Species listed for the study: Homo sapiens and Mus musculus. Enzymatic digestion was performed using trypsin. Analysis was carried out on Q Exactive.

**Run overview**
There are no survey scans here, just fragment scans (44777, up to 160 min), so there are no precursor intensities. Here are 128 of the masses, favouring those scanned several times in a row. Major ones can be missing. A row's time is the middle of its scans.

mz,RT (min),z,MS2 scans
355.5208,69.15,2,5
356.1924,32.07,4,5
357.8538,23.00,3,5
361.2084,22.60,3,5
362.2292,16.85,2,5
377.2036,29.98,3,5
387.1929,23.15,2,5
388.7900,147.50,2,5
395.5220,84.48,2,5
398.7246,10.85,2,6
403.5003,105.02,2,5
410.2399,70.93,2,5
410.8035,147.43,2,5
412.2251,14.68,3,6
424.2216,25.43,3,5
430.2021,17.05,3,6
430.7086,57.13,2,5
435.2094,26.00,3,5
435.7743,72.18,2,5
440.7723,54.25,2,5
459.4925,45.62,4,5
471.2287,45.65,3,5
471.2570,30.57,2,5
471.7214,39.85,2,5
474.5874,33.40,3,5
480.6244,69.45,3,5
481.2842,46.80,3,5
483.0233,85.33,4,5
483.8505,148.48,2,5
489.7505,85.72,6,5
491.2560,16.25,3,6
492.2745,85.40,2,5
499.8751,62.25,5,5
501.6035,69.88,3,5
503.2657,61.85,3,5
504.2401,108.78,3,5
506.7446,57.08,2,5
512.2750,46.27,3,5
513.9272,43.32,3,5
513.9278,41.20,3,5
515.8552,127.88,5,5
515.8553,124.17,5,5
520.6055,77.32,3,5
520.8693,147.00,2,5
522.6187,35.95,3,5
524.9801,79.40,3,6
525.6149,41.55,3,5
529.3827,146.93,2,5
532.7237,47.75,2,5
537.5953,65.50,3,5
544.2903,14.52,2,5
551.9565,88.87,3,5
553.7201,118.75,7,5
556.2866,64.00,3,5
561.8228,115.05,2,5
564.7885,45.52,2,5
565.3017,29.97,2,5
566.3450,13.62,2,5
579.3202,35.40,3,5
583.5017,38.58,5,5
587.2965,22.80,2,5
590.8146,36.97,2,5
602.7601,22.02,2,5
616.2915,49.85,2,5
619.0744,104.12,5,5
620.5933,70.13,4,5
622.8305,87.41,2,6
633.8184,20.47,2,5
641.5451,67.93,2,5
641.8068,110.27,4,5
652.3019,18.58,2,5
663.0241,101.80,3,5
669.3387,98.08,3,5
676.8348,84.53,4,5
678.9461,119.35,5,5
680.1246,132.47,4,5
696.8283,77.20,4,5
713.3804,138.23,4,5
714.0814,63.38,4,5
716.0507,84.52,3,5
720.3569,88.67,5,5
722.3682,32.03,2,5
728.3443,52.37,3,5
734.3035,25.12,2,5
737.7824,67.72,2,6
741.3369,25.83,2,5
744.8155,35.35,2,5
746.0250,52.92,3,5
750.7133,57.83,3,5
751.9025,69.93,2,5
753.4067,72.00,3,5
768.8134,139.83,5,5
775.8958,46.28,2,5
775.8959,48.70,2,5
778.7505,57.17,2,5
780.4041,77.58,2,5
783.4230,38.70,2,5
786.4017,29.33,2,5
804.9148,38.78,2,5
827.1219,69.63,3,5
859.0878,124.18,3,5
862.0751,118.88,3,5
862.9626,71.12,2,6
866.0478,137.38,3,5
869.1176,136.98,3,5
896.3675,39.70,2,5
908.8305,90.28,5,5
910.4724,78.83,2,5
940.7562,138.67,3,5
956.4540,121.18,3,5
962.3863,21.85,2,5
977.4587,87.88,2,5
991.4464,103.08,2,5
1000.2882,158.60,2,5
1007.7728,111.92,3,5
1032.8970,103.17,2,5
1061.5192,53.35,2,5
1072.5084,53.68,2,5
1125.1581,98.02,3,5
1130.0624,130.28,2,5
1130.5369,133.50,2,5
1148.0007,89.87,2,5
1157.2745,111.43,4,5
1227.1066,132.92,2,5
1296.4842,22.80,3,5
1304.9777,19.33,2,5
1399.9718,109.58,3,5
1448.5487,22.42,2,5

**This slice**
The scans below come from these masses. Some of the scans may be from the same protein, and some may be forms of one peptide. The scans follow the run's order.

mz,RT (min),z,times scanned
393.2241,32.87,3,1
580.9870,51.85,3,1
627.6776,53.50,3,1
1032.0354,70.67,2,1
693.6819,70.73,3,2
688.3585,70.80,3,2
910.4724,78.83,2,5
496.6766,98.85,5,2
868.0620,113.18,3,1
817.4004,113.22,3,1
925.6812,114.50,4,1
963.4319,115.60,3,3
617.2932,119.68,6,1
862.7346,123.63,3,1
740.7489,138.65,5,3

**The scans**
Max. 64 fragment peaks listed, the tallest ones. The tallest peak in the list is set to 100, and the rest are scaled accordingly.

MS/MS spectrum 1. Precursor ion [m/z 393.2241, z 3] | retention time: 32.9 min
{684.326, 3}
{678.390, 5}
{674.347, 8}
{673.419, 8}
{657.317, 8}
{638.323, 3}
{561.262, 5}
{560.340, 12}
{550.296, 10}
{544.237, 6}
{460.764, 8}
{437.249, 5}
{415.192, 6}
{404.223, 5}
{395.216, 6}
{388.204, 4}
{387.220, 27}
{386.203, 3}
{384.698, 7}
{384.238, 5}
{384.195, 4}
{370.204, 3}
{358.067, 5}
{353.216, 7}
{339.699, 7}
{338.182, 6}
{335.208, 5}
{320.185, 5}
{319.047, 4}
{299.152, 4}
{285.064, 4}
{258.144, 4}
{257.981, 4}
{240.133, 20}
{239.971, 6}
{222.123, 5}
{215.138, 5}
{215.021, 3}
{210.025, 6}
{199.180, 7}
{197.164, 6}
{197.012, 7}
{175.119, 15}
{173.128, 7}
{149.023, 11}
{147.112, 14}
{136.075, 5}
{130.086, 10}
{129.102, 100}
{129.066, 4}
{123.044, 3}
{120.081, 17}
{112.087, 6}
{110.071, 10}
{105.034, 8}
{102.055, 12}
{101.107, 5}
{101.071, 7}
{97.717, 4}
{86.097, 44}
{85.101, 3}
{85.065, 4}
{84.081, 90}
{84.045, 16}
Leading candidate: EKLEKFQQK
Est. probability: 0.99
Peak annotations:
mz,ion
84.045,E-H2O immonium
84.081,K-NH3 immonium
86.097,L/I immonium
101.071,Q immonium
101.107,K immonium
102.055,a1+
120.081,F immonium
129.102,y1-H2O+
130.086,y1-NH3+
147.112,y1+
240.133,b2-H2O+
258.144,b2+
339.699,y5++
353.216,b3-H2O+
386.203,y3-NH3+
387.220,precursor-H2O+++
395.216,y6-H2O++
404.223,y6++
460.764,y7++
550.296,y4+
678.390,y5+

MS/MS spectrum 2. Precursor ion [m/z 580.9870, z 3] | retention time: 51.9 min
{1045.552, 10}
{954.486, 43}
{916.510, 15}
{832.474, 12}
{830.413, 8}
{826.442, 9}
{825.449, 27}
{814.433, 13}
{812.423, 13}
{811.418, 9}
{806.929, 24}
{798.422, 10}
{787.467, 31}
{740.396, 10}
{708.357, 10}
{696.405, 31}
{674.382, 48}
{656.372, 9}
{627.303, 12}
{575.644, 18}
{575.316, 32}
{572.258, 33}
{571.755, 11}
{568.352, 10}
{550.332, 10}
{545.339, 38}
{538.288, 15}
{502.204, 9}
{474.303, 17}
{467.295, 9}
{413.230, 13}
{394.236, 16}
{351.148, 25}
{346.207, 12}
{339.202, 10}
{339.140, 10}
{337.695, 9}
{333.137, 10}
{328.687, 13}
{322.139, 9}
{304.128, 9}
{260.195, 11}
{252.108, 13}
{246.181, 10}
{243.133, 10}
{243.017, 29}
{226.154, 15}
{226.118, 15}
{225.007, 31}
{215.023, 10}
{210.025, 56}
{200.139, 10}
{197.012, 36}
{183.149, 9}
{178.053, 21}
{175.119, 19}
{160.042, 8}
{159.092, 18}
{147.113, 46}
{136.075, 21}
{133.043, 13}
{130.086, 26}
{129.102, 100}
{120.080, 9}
Leading candidate: KPQLTQEELEAKQAK
Est. probability: 0.99
Peak annotations:
mz,ion
129.102,y1-H2O+
130.086,y1-NH3+
147.113,y1+
200.139,y2-H2O+
226.118,internal-PQ
226.154,b2+
243.133,internal-EL
328.687,y6-H2O++
337.695,y6++
339.202,internal-PQL
346.207,y3+
394.236,y7++
413.230,b7++
467.295,b4+
474.303,y4+
538.288,y14+++
545.339,y5+
550.332,b5-H2O+
575.316,precursor-NH3+++
656.372,y6-H2O+
674.382,y6+
696.405,b6+
787.467,y7+
798.422,y14-NH3++
806.929,y14++
825.449,b7+
916.510,y8+
954.486,b8+
1045.552,y9+

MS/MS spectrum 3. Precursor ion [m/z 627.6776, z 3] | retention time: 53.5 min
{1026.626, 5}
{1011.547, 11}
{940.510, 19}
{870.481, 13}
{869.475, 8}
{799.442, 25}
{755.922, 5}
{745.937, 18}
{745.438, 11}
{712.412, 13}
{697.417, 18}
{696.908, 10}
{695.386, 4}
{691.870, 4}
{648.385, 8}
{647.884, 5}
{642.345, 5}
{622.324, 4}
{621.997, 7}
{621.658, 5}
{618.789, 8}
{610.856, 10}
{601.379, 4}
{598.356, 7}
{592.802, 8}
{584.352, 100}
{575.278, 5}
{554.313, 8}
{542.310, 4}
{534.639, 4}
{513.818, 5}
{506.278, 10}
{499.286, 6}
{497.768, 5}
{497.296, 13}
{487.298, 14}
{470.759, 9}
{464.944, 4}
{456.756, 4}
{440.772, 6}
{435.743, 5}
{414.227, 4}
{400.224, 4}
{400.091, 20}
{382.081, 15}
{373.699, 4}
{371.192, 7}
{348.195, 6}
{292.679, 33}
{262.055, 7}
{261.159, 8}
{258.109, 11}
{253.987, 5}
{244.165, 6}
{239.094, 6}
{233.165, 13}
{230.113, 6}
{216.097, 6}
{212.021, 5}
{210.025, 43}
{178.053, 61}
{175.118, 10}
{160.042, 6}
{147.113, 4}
Leading candidate: EQRLKEQLGAQQEPVK
Est. probability: 0.90
Peak annotations:
mz,ion
147.113,y1+
230.113,a2+
258.109,b2+
400.224,y7++
456.756,b7++
621.997,precursor-NH3+++
799.442,y7+

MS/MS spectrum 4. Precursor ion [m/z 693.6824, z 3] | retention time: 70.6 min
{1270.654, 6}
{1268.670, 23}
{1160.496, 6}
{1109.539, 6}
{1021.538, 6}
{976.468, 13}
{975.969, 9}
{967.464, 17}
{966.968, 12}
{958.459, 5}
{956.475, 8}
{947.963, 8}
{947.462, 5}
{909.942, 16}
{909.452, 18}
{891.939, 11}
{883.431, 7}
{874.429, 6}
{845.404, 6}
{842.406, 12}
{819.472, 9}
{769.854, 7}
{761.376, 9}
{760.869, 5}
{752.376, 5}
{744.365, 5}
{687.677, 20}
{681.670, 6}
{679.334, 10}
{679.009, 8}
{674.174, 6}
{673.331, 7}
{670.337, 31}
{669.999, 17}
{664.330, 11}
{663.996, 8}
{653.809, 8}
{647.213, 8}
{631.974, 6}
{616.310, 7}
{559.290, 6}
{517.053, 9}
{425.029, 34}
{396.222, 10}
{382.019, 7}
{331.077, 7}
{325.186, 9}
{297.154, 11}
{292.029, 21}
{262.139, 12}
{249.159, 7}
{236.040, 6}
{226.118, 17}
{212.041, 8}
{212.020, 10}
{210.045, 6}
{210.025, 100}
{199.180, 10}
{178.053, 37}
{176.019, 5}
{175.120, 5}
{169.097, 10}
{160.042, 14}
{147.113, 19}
Leading candidate: APQVYTIPPPKEQMAKDK with a potassium ion in place of a proton (+37.956 Da) (unlocalised)
Est. probability: 0.90
Peak annotations:
mz,ion
147.113,y1+
169.097,b2+
262.139,y2+
297.154,b3+
325.186,internal-PQV
396.222,b4+
559.290,b5+
653.809,y11++
669.999,y17+++
670.337,y17+++ isotope
687.677,precursor-H2O+++
744.365,b13++
760.869,y13++
761.376,y13++ isotope
842.406,y14++
845.404,b15++
883.431,y15-NH3++
891.939,y15++
909.452,b16++
947.462,y16-NH3++
947.963,y16-NH3++ isotope
958.459,b17-NH3++
966.968,b17++
967.464,b17++ isotope

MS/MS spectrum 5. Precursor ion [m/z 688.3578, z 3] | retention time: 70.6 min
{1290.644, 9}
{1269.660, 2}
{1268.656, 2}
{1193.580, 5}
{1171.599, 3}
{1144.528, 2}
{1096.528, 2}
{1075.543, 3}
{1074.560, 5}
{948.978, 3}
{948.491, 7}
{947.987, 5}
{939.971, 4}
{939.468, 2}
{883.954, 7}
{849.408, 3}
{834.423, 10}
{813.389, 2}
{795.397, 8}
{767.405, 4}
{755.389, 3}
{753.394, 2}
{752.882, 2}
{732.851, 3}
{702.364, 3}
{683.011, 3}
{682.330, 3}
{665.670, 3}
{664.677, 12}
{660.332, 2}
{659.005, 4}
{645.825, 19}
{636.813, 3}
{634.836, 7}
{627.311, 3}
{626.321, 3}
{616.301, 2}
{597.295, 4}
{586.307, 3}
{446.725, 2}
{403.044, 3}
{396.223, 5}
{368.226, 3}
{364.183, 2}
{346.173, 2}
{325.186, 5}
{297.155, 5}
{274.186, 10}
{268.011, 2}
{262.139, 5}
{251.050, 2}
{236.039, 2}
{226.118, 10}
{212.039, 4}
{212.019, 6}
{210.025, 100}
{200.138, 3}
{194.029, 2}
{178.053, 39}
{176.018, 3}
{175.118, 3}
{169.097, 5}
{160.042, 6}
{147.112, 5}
Leading candidate: no confident match

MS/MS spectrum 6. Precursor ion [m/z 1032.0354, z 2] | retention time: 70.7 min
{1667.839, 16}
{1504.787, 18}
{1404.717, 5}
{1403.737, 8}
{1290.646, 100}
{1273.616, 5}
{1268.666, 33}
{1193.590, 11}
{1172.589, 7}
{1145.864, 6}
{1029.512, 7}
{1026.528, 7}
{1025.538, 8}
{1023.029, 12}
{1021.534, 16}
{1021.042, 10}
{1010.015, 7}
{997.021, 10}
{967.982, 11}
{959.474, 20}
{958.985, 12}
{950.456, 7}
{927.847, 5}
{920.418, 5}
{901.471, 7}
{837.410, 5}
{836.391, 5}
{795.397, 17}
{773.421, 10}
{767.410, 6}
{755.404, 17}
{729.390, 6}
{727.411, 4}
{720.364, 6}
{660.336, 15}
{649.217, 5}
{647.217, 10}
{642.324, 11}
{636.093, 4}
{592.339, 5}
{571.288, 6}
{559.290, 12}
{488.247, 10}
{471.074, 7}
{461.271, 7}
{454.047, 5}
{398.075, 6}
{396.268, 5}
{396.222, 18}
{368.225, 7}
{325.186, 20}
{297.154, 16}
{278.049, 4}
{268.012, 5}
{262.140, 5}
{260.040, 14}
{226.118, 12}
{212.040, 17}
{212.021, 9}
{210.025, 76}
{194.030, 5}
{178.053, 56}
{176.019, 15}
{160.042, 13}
Against scan 4, the neutral mass is about 15.97 Da lighter. Shared peaks include that scan's b3+, b4+, b5+ and y2+. Shifted by that mass, divided by the ion's charge: scan 4's b15++ to 837.410, b16++ to 901.471, b17++ to 958.985.
Leading candidate: APQVYTIPPPKEQMAKDK with a sodium ion in place of a proton (+21.982 Da); the site is not settled
Est. probability: 0.90
Peak annotations:
mz,ion
262.140,y2+
297.154,b3+
325.186,internal-PQV
396.222,b4+
461.271,y4+
488.247,internal-PQVY
559.290,b5+
571.288,internal-PPPKE(+21.98)
642.324,b6-H2O+
660.336,b6+
720.364,y6+
755.404,b7-H2O+
773.421,b7+
837.410,b15++
901.471,b16++
950.456,b17-NH3++
958.985,b17++
1023.029,precursor-H2O++
1193.590,y10+
1273.616,y11-NH3+
1290.646,y11+
1403.737,y12+
1504.787,y13+
1667.839,y14+

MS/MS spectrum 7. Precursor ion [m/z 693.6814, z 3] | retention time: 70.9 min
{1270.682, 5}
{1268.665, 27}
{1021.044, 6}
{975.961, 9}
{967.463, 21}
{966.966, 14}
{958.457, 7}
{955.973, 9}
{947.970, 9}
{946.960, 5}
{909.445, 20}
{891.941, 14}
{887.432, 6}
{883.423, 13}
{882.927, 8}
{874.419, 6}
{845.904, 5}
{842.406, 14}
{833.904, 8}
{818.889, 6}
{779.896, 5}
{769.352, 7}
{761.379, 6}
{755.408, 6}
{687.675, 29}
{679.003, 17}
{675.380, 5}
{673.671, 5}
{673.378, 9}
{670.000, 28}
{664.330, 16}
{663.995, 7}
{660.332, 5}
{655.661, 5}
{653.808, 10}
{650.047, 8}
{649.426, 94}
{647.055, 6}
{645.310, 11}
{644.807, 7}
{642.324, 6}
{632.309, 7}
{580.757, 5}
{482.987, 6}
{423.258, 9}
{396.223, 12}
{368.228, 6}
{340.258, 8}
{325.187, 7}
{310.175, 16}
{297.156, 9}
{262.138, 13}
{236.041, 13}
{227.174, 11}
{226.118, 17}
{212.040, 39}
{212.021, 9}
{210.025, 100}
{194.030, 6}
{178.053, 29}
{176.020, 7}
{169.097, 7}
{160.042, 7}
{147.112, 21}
Leading candidate: APQVYTIPPPKEQMAKDK, carrying a calcium ion in place of two protons (+37.947 Da) at an undetermined site
Est. probability: 0.40
Peak annotations:
mz,ion
147.112,y1+
169.097,b2+
262.138,y2+
297.156,b3+
325.187,internal-PQV
368.228,a4+
396.223,b4+
642.324,b6-H2O+
644.807,y11-H2O++
653.808,y11++
660.332,b6+
670.000,y17+++
687.675,precursor-H2O+++
755.408,b7-H2O+
833.904,y14-NH3++
842.406,y14++
882.927,y15-H2O++
883.423,y15-NH3++
891.941,y15++
909.445,b16++
946.960,y16-H2O++
955.973,y16++
958.457,b17-NH3++
966.966,b17++
967.463,b17++ isotope

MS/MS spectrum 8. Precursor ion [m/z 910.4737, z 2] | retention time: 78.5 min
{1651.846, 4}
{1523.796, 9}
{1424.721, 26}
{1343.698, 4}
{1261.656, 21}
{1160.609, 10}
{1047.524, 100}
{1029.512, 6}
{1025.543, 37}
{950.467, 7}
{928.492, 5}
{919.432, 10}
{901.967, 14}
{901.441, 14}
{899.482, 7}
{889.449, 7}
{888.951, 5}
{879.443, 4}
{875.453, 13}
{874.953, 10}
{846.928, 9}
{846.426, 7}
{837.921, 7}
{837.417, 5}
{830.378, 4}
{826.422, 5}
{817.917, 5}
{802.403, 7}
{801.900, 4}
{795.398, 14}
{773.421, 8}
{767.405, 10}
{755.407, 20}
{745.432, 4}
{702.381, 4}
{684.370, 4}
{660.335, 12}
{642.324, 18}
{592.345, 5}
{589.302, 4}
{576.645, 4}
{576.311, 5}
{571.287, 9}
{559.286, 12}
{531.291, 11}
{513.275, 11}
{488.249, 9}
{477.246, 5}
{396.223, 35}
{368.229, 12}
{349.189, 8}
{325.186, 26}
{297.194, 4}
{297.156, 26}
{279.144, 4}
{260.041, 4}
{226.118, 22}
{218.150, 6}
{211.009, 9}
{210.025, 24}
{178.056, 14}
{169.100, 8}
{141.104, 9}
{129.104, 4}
Relative to scan 6, the neutral mass is about 243.12 Da lighter. Recurring here: that scan's b3+, b4+, b5+, b6+, b7+ and b15++. Moved by the same mass: that scan's y4+ to 218.150 (y2+ here), y6+ to 477.246 (y4+ here), y10+ to 950.467 (y8+ here), y11+ to 1047.524 (y9+ here), y12+ to 1160.609 (y10+ here).
Leading candidate: APQVYTIPPPKEQMAK with a sodium ion in place of a proton (+21.982 Da); the site is not settled
Est. probability: 0.90
Peak annotations:
mz,ion
141.104,a2+
169.100,b2+
218.150,y2+
226.118,internal-PQ
279.144,b3-H2O+
297.156,b3+
325.186,internal-PQV
349.189,y3+
368.229,a4+
396.223,b4+
477.246,y4+
488.249,internal-PQVY
531.291,a5+
559.286,b5+
571.287,internal-PPPKE(+21.98)
642.324,b6-H2O+
660.335,b6+
702.381,internal-PQVYTI
755.407,b7-H2O+
773.421,b7+
801.900,b14++
802.403,b14++ isotope
817.917,y14-NH3++
826.422,y14++
837.417,b15++
837.921,b15++ isotope
874.953,y15++
875.453,y15++ isotope
901.967,precursor-NH3++
950.467,y8+
1029.512,y9-H2O+
1047.524,y9+
1160.609,y10+
1261.656,y11+
1343.698,b12+
1424.721,y12+
1523.796,y13+
1651.846,y14+

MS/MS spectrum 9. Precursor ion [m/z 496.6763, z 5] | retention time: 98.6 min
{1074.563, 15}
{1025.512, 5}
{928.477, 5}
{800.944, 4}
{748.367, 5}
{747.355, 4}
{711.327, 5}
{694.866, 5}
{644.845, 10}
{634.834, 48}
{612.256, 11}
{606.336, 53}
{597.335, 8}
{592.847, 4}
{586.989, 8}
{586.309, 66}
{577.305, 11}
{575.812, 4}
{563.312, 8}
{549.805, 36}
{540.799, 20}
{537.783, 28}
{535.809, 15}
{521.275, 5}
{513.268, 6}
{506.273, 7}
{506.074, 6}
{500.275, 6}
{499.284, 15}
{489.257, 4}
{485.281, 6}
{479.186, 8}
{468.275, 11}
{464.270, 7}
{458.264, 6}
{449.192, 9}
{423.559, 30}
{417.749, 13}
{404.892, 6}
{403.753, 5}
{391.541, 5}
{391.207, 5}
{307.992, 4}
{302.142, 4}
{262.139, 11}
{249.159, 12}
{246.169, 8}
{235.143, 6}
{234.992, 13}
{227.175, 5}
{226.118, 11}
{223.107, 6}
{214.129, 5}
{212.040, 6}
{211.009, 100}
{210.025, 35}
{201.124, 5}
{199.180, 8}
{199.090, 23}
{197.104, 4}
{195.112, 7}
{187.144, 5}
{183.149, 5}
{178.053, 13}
Leading candidate: GRPKAPQVYTIPPPKEQMAKDK
Est. probability: 0.90
Peak annotations:
mz,ion
197.104,b2-NH3+
214.129,b2+
262.139,y2+
391.207,y10+++
391.541,y10+++ isotope
417.749,b8++
423.559,y11+++
489.257,y8++
499.284,b9++
537.783,y9++
540.799,b10-H2O++
549.805,b10++
577.305,y10-H2O++
586.309,y10++
597.335,b11-H2O++
634.834,y11++
928.477,y16-NH3++
1074.563,y9+

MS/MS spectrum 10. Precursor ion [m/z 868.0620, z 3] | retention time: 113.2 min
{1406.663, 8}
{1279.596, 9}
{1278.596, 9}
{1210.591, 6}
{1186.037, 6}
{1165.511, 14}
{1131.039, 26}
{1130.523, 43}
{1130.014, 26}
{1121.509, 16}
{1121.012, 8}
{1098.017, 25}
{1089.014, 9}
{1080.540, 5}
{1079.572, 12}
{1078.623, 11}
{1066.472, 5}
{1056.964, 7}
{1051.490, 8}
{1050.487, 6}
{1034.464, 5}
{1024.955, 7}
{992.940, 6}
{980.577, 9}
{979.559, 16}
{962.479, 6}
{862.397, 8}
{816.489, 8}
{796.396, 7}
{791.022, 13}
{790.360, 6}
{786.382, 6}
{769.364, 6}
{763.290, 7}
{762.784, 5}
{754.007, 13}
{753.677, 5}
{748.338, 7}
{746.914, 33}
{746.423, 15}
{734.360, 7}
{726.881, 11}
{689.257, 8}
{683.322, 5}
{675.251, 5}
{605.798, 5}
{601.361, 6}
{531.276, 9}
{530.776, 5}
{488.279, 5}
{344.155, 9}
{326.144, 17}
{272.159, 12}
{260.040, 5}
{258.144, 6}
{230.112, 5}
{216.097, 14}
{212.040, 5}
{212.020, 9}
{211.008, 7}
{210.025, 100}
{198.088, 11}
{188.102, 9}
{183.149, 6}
Leading candidate: NTQPIM(+15.99)DTDGSYFVYSKLNVQK with a calcium ion in place of two protons (+37.947 Da); the site is not settled
Est. probability: 0.40
Peak annotations:
mz,ion
188.102,a2+
198.088,b2-H2O+
216.097,b2+
258.144,y2-NH3+
326.144,b3-H2O+
344.155,b3+
488.279,y4+
601.361,y5+
683.322,b6-H2O+
753.677,y19+++
754.007,y19+++ isotope
816.489,y7+
862.397,precursor-NH3+++
979.559,y8+
1024.955,y17++
1078.623,y9+
1098.017,y19-CH4SO++
1121.012,y19-H2O++
1121.509,y19-NH3++
1130.014,y19++
1130.523,y19++ isotope

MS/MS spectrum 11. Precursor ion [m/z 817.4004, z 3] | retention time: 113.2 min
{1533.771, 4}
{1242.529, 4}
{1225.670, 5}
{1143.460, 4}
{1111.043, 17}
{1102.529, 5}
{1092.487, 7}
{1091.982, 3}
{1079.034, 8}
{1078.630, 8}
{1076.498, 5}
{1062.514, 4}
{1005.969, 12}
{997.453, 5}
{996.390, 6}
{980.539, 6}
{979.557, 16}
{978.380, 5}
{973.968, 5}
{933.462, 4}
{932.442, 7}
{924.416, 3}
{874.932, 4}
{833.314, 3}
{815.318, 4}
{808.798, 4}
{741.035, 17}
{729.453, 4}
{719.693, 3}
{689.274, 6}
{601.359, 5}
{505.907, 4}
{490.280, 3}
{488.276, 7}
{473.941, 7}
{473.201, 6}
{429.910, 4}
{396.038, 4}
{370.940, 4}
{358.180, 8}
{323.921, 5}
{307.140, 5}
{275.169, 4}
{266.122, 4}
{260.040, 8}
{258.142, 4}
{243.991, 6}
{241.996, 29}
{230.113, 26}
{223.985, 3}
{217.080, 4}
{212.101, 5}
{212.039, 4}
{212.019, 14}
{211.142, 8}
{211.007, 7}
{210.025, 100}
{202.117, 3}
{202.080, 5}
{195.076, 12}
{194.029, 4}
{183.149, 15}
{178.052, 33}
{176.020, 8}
Leading candidate: TQPIM(+15.99)DTDGSYFVYSKLNVQK
Est. probability: 0.99
Peak annotations:
mz,ion
202.117,a2+
212.101,b2-H2O+
230.113,b2+
258.142,y2-NH3+
275.169,y2+
473.201,internal-PIM(+15.99)D
488.276,y4+
490.280,y8++
601.359,y5+
689.274,internal-PIM(+15.99)DTD
729.453,y6+
874.932,y15++
932.442,y16++
973.968,y17-CH4SO++
979.557,y8+
997.453,y17-NH3++
1005.969,y17++
1062.514,y18++
1078.630,y9+
1079.034,y19-CH4SO++
1102.529,y19-NH3++
1111.043,y19++
1225.670,y10+

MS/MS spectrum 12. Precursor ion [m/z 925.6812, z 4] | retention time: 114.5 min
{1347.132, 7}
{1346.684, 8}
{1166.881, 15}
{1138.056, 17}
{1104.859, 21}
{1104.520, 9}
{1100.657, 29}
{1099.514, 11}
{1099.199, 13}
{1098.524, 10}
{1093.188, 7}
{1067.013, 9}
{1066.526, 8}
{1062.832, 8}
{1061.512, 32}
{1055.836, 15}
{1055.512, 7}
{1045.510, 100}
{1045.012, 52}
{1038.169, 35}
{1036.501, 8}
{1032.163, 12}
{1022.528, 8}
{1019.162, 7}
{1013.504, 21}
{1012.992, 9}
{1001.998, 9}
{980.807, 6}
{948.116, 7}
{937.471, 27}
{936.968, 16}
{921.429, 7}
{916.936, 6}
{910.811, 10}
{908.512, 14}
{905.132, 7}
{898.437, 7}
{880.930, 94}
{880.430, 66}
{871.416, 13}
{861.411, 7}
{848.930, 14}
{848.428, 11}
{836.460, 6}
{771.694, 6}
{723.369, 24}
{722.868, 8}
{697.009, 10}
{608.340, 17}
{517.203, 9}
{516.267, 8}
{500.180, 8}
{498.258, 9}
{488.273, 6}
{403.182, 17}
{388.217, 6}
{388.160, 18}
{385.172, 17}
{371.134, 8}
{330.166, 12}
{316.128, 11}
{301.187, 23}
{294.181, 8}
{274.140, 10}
Leading candidate: SNWEAGN(+0.98)TFTC(+57.02)SVLHEGLHNHHTEKSLSHSPGK
Est. probability: 0.40
Other possibilities: SNWEAGNTFTC(+57.02)SVLHEGLHN(+0.98)HHTEKSLSHSPGK, 0.20; SNWEAGNTFTC(+57.02)SVLHEGLHNHHTEKSLSHSPGK selected as M+1, 0.10
Peak annotations (best match):
mz,ion
301.187,y3+
371.134,b3-NH3+
388.160,b3+
388.217,y4+
500.180,b4-NH3+
517.203,b4+
722.868,y13++
848.428,y15++
848.930,y15++ isotope
921.429,precursor-NH3++++
980.807,y26+++
1019.162,y27+++
1038.169,y28+++
1066.526,y19++
1104.859,y30+++
1166.881,y31+++

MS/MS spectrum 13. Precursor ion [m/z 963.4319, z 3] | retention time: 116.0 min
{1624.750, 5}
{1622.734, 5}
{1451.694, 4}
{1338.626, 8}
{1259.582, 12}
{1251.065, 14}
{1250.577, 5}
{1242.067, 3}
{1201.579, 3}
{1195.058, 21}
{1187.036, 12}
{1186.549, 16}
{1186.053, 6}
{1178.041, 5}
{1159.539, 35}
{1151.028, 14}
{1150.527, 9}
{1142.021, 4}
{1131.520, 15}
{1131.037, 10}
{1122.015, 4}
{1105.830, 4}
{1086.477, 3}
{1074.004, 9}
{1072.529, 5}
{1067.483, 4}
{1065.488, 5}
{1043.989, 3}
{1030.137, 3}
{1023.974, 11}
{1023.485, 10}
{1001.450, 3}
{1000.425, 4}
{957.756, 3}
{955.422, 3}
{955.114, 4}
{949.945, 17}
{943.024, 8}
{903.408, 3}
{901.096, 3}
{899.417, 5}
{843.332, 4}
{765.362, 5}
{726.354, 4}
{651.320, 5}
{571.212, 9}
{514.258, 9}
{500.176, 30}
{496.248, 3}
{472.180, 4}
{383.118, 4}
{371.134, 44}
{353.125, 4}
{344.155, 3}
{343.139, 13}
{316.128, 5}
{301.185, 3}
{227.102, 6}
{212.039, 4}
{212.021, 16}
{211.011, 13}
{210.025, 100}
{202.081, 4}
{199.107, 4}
Leading candidate: SN(-17.03)WEAGNTFTC(+57.02)SVLHEGLHNHHTEK
Est. probability: 0.60
Peak annotations:
mz,ion
316.128,internal-WE
343.139,a3+
344.155,internal-AGNT
353.125,b3-H2O+
371.134,b3+
472.180,a4+
496.248,y4-H2O+
500.176,b4+
514.258,y4+
571.212,b5+
651.320,y5+
726.354,y12++
765.362,y6+
843.332,b8+
899.417,y15++
949.945,y16++
957.756,precursor-NH3+++
1023.485,y17++
1065.488,y18-NH3++
1072.529,y9+
1074.004,y18++
1122.015,y19-H2O++
1131.037,y19++
1150.527,y20-H2O++
1151.028,y20-NH3++
1159.539,y20++
1186.053,y21-H2O++
1186.549,y21-NH3++
1195.058,y21++
1201.579,y10+
1250.577,y22-H2O++
1251.065,y22-NH3++
1259.582,y22++
1338.626,y11+
1451.694,y12+

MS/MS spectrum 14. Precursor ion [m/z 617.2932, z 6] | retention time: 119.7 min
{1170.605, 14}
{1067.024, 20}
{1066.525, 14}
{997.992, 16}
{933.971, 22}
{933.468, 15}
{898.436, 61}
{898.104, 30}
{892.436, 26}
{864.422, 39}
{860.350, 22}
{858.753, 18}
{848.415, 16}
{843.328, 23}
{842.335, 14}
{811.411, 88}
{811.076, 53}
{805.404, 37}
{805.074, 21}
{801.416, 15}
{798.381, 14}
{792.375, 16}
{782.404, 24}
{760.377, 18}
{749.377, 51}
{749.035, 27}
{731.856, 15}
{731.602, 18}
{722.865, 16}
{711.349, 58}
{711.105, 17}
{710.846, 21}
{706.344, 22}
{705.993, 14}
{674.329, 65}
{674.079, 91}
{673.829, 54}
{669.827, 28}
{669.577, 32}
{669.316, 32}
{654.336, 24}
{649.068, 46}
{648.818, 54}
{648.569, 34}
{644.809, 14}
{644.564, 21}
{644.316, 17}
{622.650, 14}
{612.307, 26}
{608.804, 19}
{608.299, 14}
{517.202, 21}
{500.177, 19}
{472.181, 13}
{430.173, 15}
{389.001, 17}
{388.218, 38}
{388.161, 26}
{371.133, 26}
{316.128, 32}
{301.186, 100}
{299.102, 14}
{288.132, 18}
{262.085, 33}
Leading candidate: SNWEAGNTFTC(+57.02)SVLHEGLHNHHTEKSLSHSPGK
Est. probability: 0.99
Peak annotations:
mz,ion
301.186,y3+
371.133,b3-NH3+
388.161,b3+
388.218,y4+
430.173,internal-NWE
500.177,b4-NH3+
517.202,b4+
612.307,y6+
622.650,y17+++
654.336,y12++
711.349,y19+++
722.865,y13++
749.035,y20+++
811.076,y22+++
811.411,y22+++ isotope
842.335,b8-H2O+
843.328,b8-NH3+
848.415,y15++
860.350,b8+
864.422,y23+++
898.104,y24+++
898.436,y24+++ isotope
933.468,y17++
933.971,y17++ isotope
997.992,y18++
1066.525,y19++
1067.024,y19++ isotope
1170.605,y11+

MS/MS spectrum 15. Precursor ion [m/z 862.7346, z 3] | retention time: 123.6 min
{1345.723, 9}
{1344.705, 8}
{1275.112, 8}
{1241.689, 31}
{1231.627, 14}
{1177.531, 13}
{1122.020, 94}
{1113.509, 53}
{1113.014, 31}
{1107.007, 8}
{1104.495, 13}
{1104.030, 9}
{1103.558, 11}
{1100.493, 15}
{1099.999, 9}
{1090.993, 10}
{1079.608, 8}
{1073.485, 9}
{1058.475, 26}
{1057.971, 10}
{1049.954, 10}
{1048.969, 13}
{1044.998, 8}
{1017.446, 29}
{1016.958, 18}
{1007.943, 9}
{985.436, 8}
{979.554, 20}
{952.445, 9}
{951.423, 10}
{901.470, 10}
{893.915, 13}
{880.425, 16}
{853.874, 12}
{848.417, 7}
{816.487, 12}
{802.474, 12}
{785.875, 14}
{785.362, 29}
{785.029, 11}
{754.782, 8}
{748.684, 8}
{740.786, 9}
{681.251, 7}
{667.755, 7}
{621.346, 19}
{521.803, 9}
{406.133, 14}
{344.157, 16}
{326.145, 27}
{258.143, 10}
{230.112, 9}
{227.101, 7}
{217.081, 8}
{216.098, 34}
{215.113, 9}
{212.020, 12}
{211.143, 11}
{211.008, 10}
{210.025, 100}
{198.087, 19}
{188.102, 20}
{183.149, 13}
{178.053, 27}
Leading candidate: NTQPIMDTDGSYFVYSKLNVQK plus a calcium ion in place of two protons (+37.947 Da), site not determined
Est. probability: 0.40
Peak annotations:
mz,ion
188.102,a2+
198.087,b2-H2O+
216.098,b2+
258.143,y2-NH3+
326.145,b3-H2O+
344.157,b3+
816.487,y7+
893.915,y15++
951.423,y16++
979.554,y8+
1007.943,y17-H2O++
1016.958,y17++
1049.954,b18++
1073.485,y18++
1113.014,y19-H2O++
1113.509,y19-NH3++
1122.020,y19++
1177.531,y20-NH3++

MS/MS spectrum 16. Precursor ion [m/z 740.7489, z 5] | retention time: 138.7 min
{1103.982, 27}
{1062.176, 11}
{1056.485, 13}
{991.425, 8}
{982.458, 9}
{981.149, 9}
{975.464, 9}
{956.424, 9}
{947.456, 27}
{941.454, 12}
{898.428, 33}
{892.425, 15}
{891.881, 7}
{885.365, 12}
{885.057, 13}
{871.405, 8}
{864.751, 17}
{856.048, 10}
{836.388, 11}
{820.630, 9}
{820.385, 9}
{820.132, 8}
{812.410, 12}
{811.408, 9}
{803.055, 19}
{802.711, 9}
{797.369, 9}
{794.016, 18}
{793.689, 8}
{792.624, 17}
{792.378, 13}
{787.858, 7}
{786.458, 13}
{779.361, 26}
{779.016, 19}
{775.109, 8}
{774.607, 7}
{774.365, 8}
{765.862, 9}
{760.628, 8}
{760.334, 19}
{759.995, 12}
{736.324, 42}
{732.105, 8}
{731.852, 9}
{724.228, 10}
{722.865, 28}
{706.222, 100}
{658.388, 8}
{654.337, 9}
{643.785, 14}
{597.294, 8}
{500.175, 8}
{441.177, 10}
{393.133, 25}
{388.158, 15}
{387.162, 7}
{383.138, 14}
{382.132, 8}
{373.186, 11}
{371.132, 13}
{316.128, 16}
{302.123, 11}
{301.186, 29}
Leading candidate: SNWEAGNTFTC(+57.02)SVLHEGLHNHHTEKSLSHSPGK selected as M+1
Est. probability: 0.40
Other possibilities: SNWEAGNTFTC(+57.02)SVLHEGLHN(+0.98)HHTEKSLSHSPGK, 0.05; SNWEAGN(+0.98)TFTC(+57.02)SVLHEGLHNHHTEKSLSHSPGK, 0.05
Peak annotations (best match):
mz,ion
301.186,y3+
371.132,b3-NH3+
388.158,b3+
500.175,b4-NH3+
654.337,y12++
722.865,y13++
812.410,y8+

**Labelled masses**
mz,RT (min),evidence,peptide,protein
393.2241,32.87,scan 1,EKLEKFQQK,VARS1
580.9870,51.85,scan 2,KPQLTQEELEAKQAK,SFSWAP
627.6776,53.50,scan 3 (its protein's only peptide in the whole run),EQRLKEQLGAQQEPVK,CFLAR (rests on one peptide)
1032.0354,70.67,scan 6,"APQVYTIPPPKEQMAKDK plus a sodium ion in place of a proton (+21.982 Da), site not determined",Ighg1
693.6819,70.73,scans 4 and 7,"APQVYTIPPPKEQMAKDK, carrying a potassium ion in place of a proton (+37.956 Da) at an undetermined site",Ighg1
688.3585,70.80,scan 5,unassigned,-
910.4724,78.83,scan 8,APQVYTIPPPKEQMAK with a sodium ion in place of a proton (+21.982 Da); the site is not settled,Ighg1
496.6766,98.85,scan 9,GRPKAPQVYTIPPPKEQMAKDK,Ighg1
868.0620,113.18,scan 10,NTQPIM(+15.99)DTDGSYFVYSKLNVQK with a calcium ion in place of two protons (+37.947 Da) (unlocalised) (only a guess),"Ighg1 (or a close relative), if the peptide is right"
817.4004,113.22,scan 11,TQPIM(+15.99)DTDGSYFVYSKLNVQK,Ighg1 (or a close relative)
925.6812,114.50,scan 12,SNWEAGN(+0.98)TFTC(+57.02)SVLHEGLHNHHTEKSLSHSPGK (only a guess),"Ighg1, if the peptide is right"
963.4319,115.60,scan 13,SN(-17.03)WEAGNTFTC(+57.02)SVLHEGLHNHHTEK (uncertain),"Ighg1, if the peptide is right"
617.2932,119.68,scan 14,SNWEAGNTFTC(+57.02)SVLHEGLHNHHTEKSLSHSPGK,Ighg1
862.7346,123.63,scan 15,NTQPIMDTDGSYFVYSKLNVQK + a calcium ion in place of two protons (+37.947 Da) (site open) (only a guess),"Ighg1 (or a close relative), if the peptide is right"
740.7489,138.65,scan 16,SNWEAGNTFTC(+57.02)SVLHEGLHNHHTEKSLSHSPGK selected as M+1 (only a guess),"Ighg1, if the peptide is right"

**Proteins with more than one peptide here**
- Scans 4, 6, 8, 9, 11 and 14: 5 peptides of Ig gamma-1 chain C region secreted form (Ighg1, P01868, Mus musculus). These scans cover residues 218-239 and 271-324 of its 324 residues. 1 of the peptides could also come from a close relative. Scans 7, 10, 12, 13, 15 and 16 may belong here too.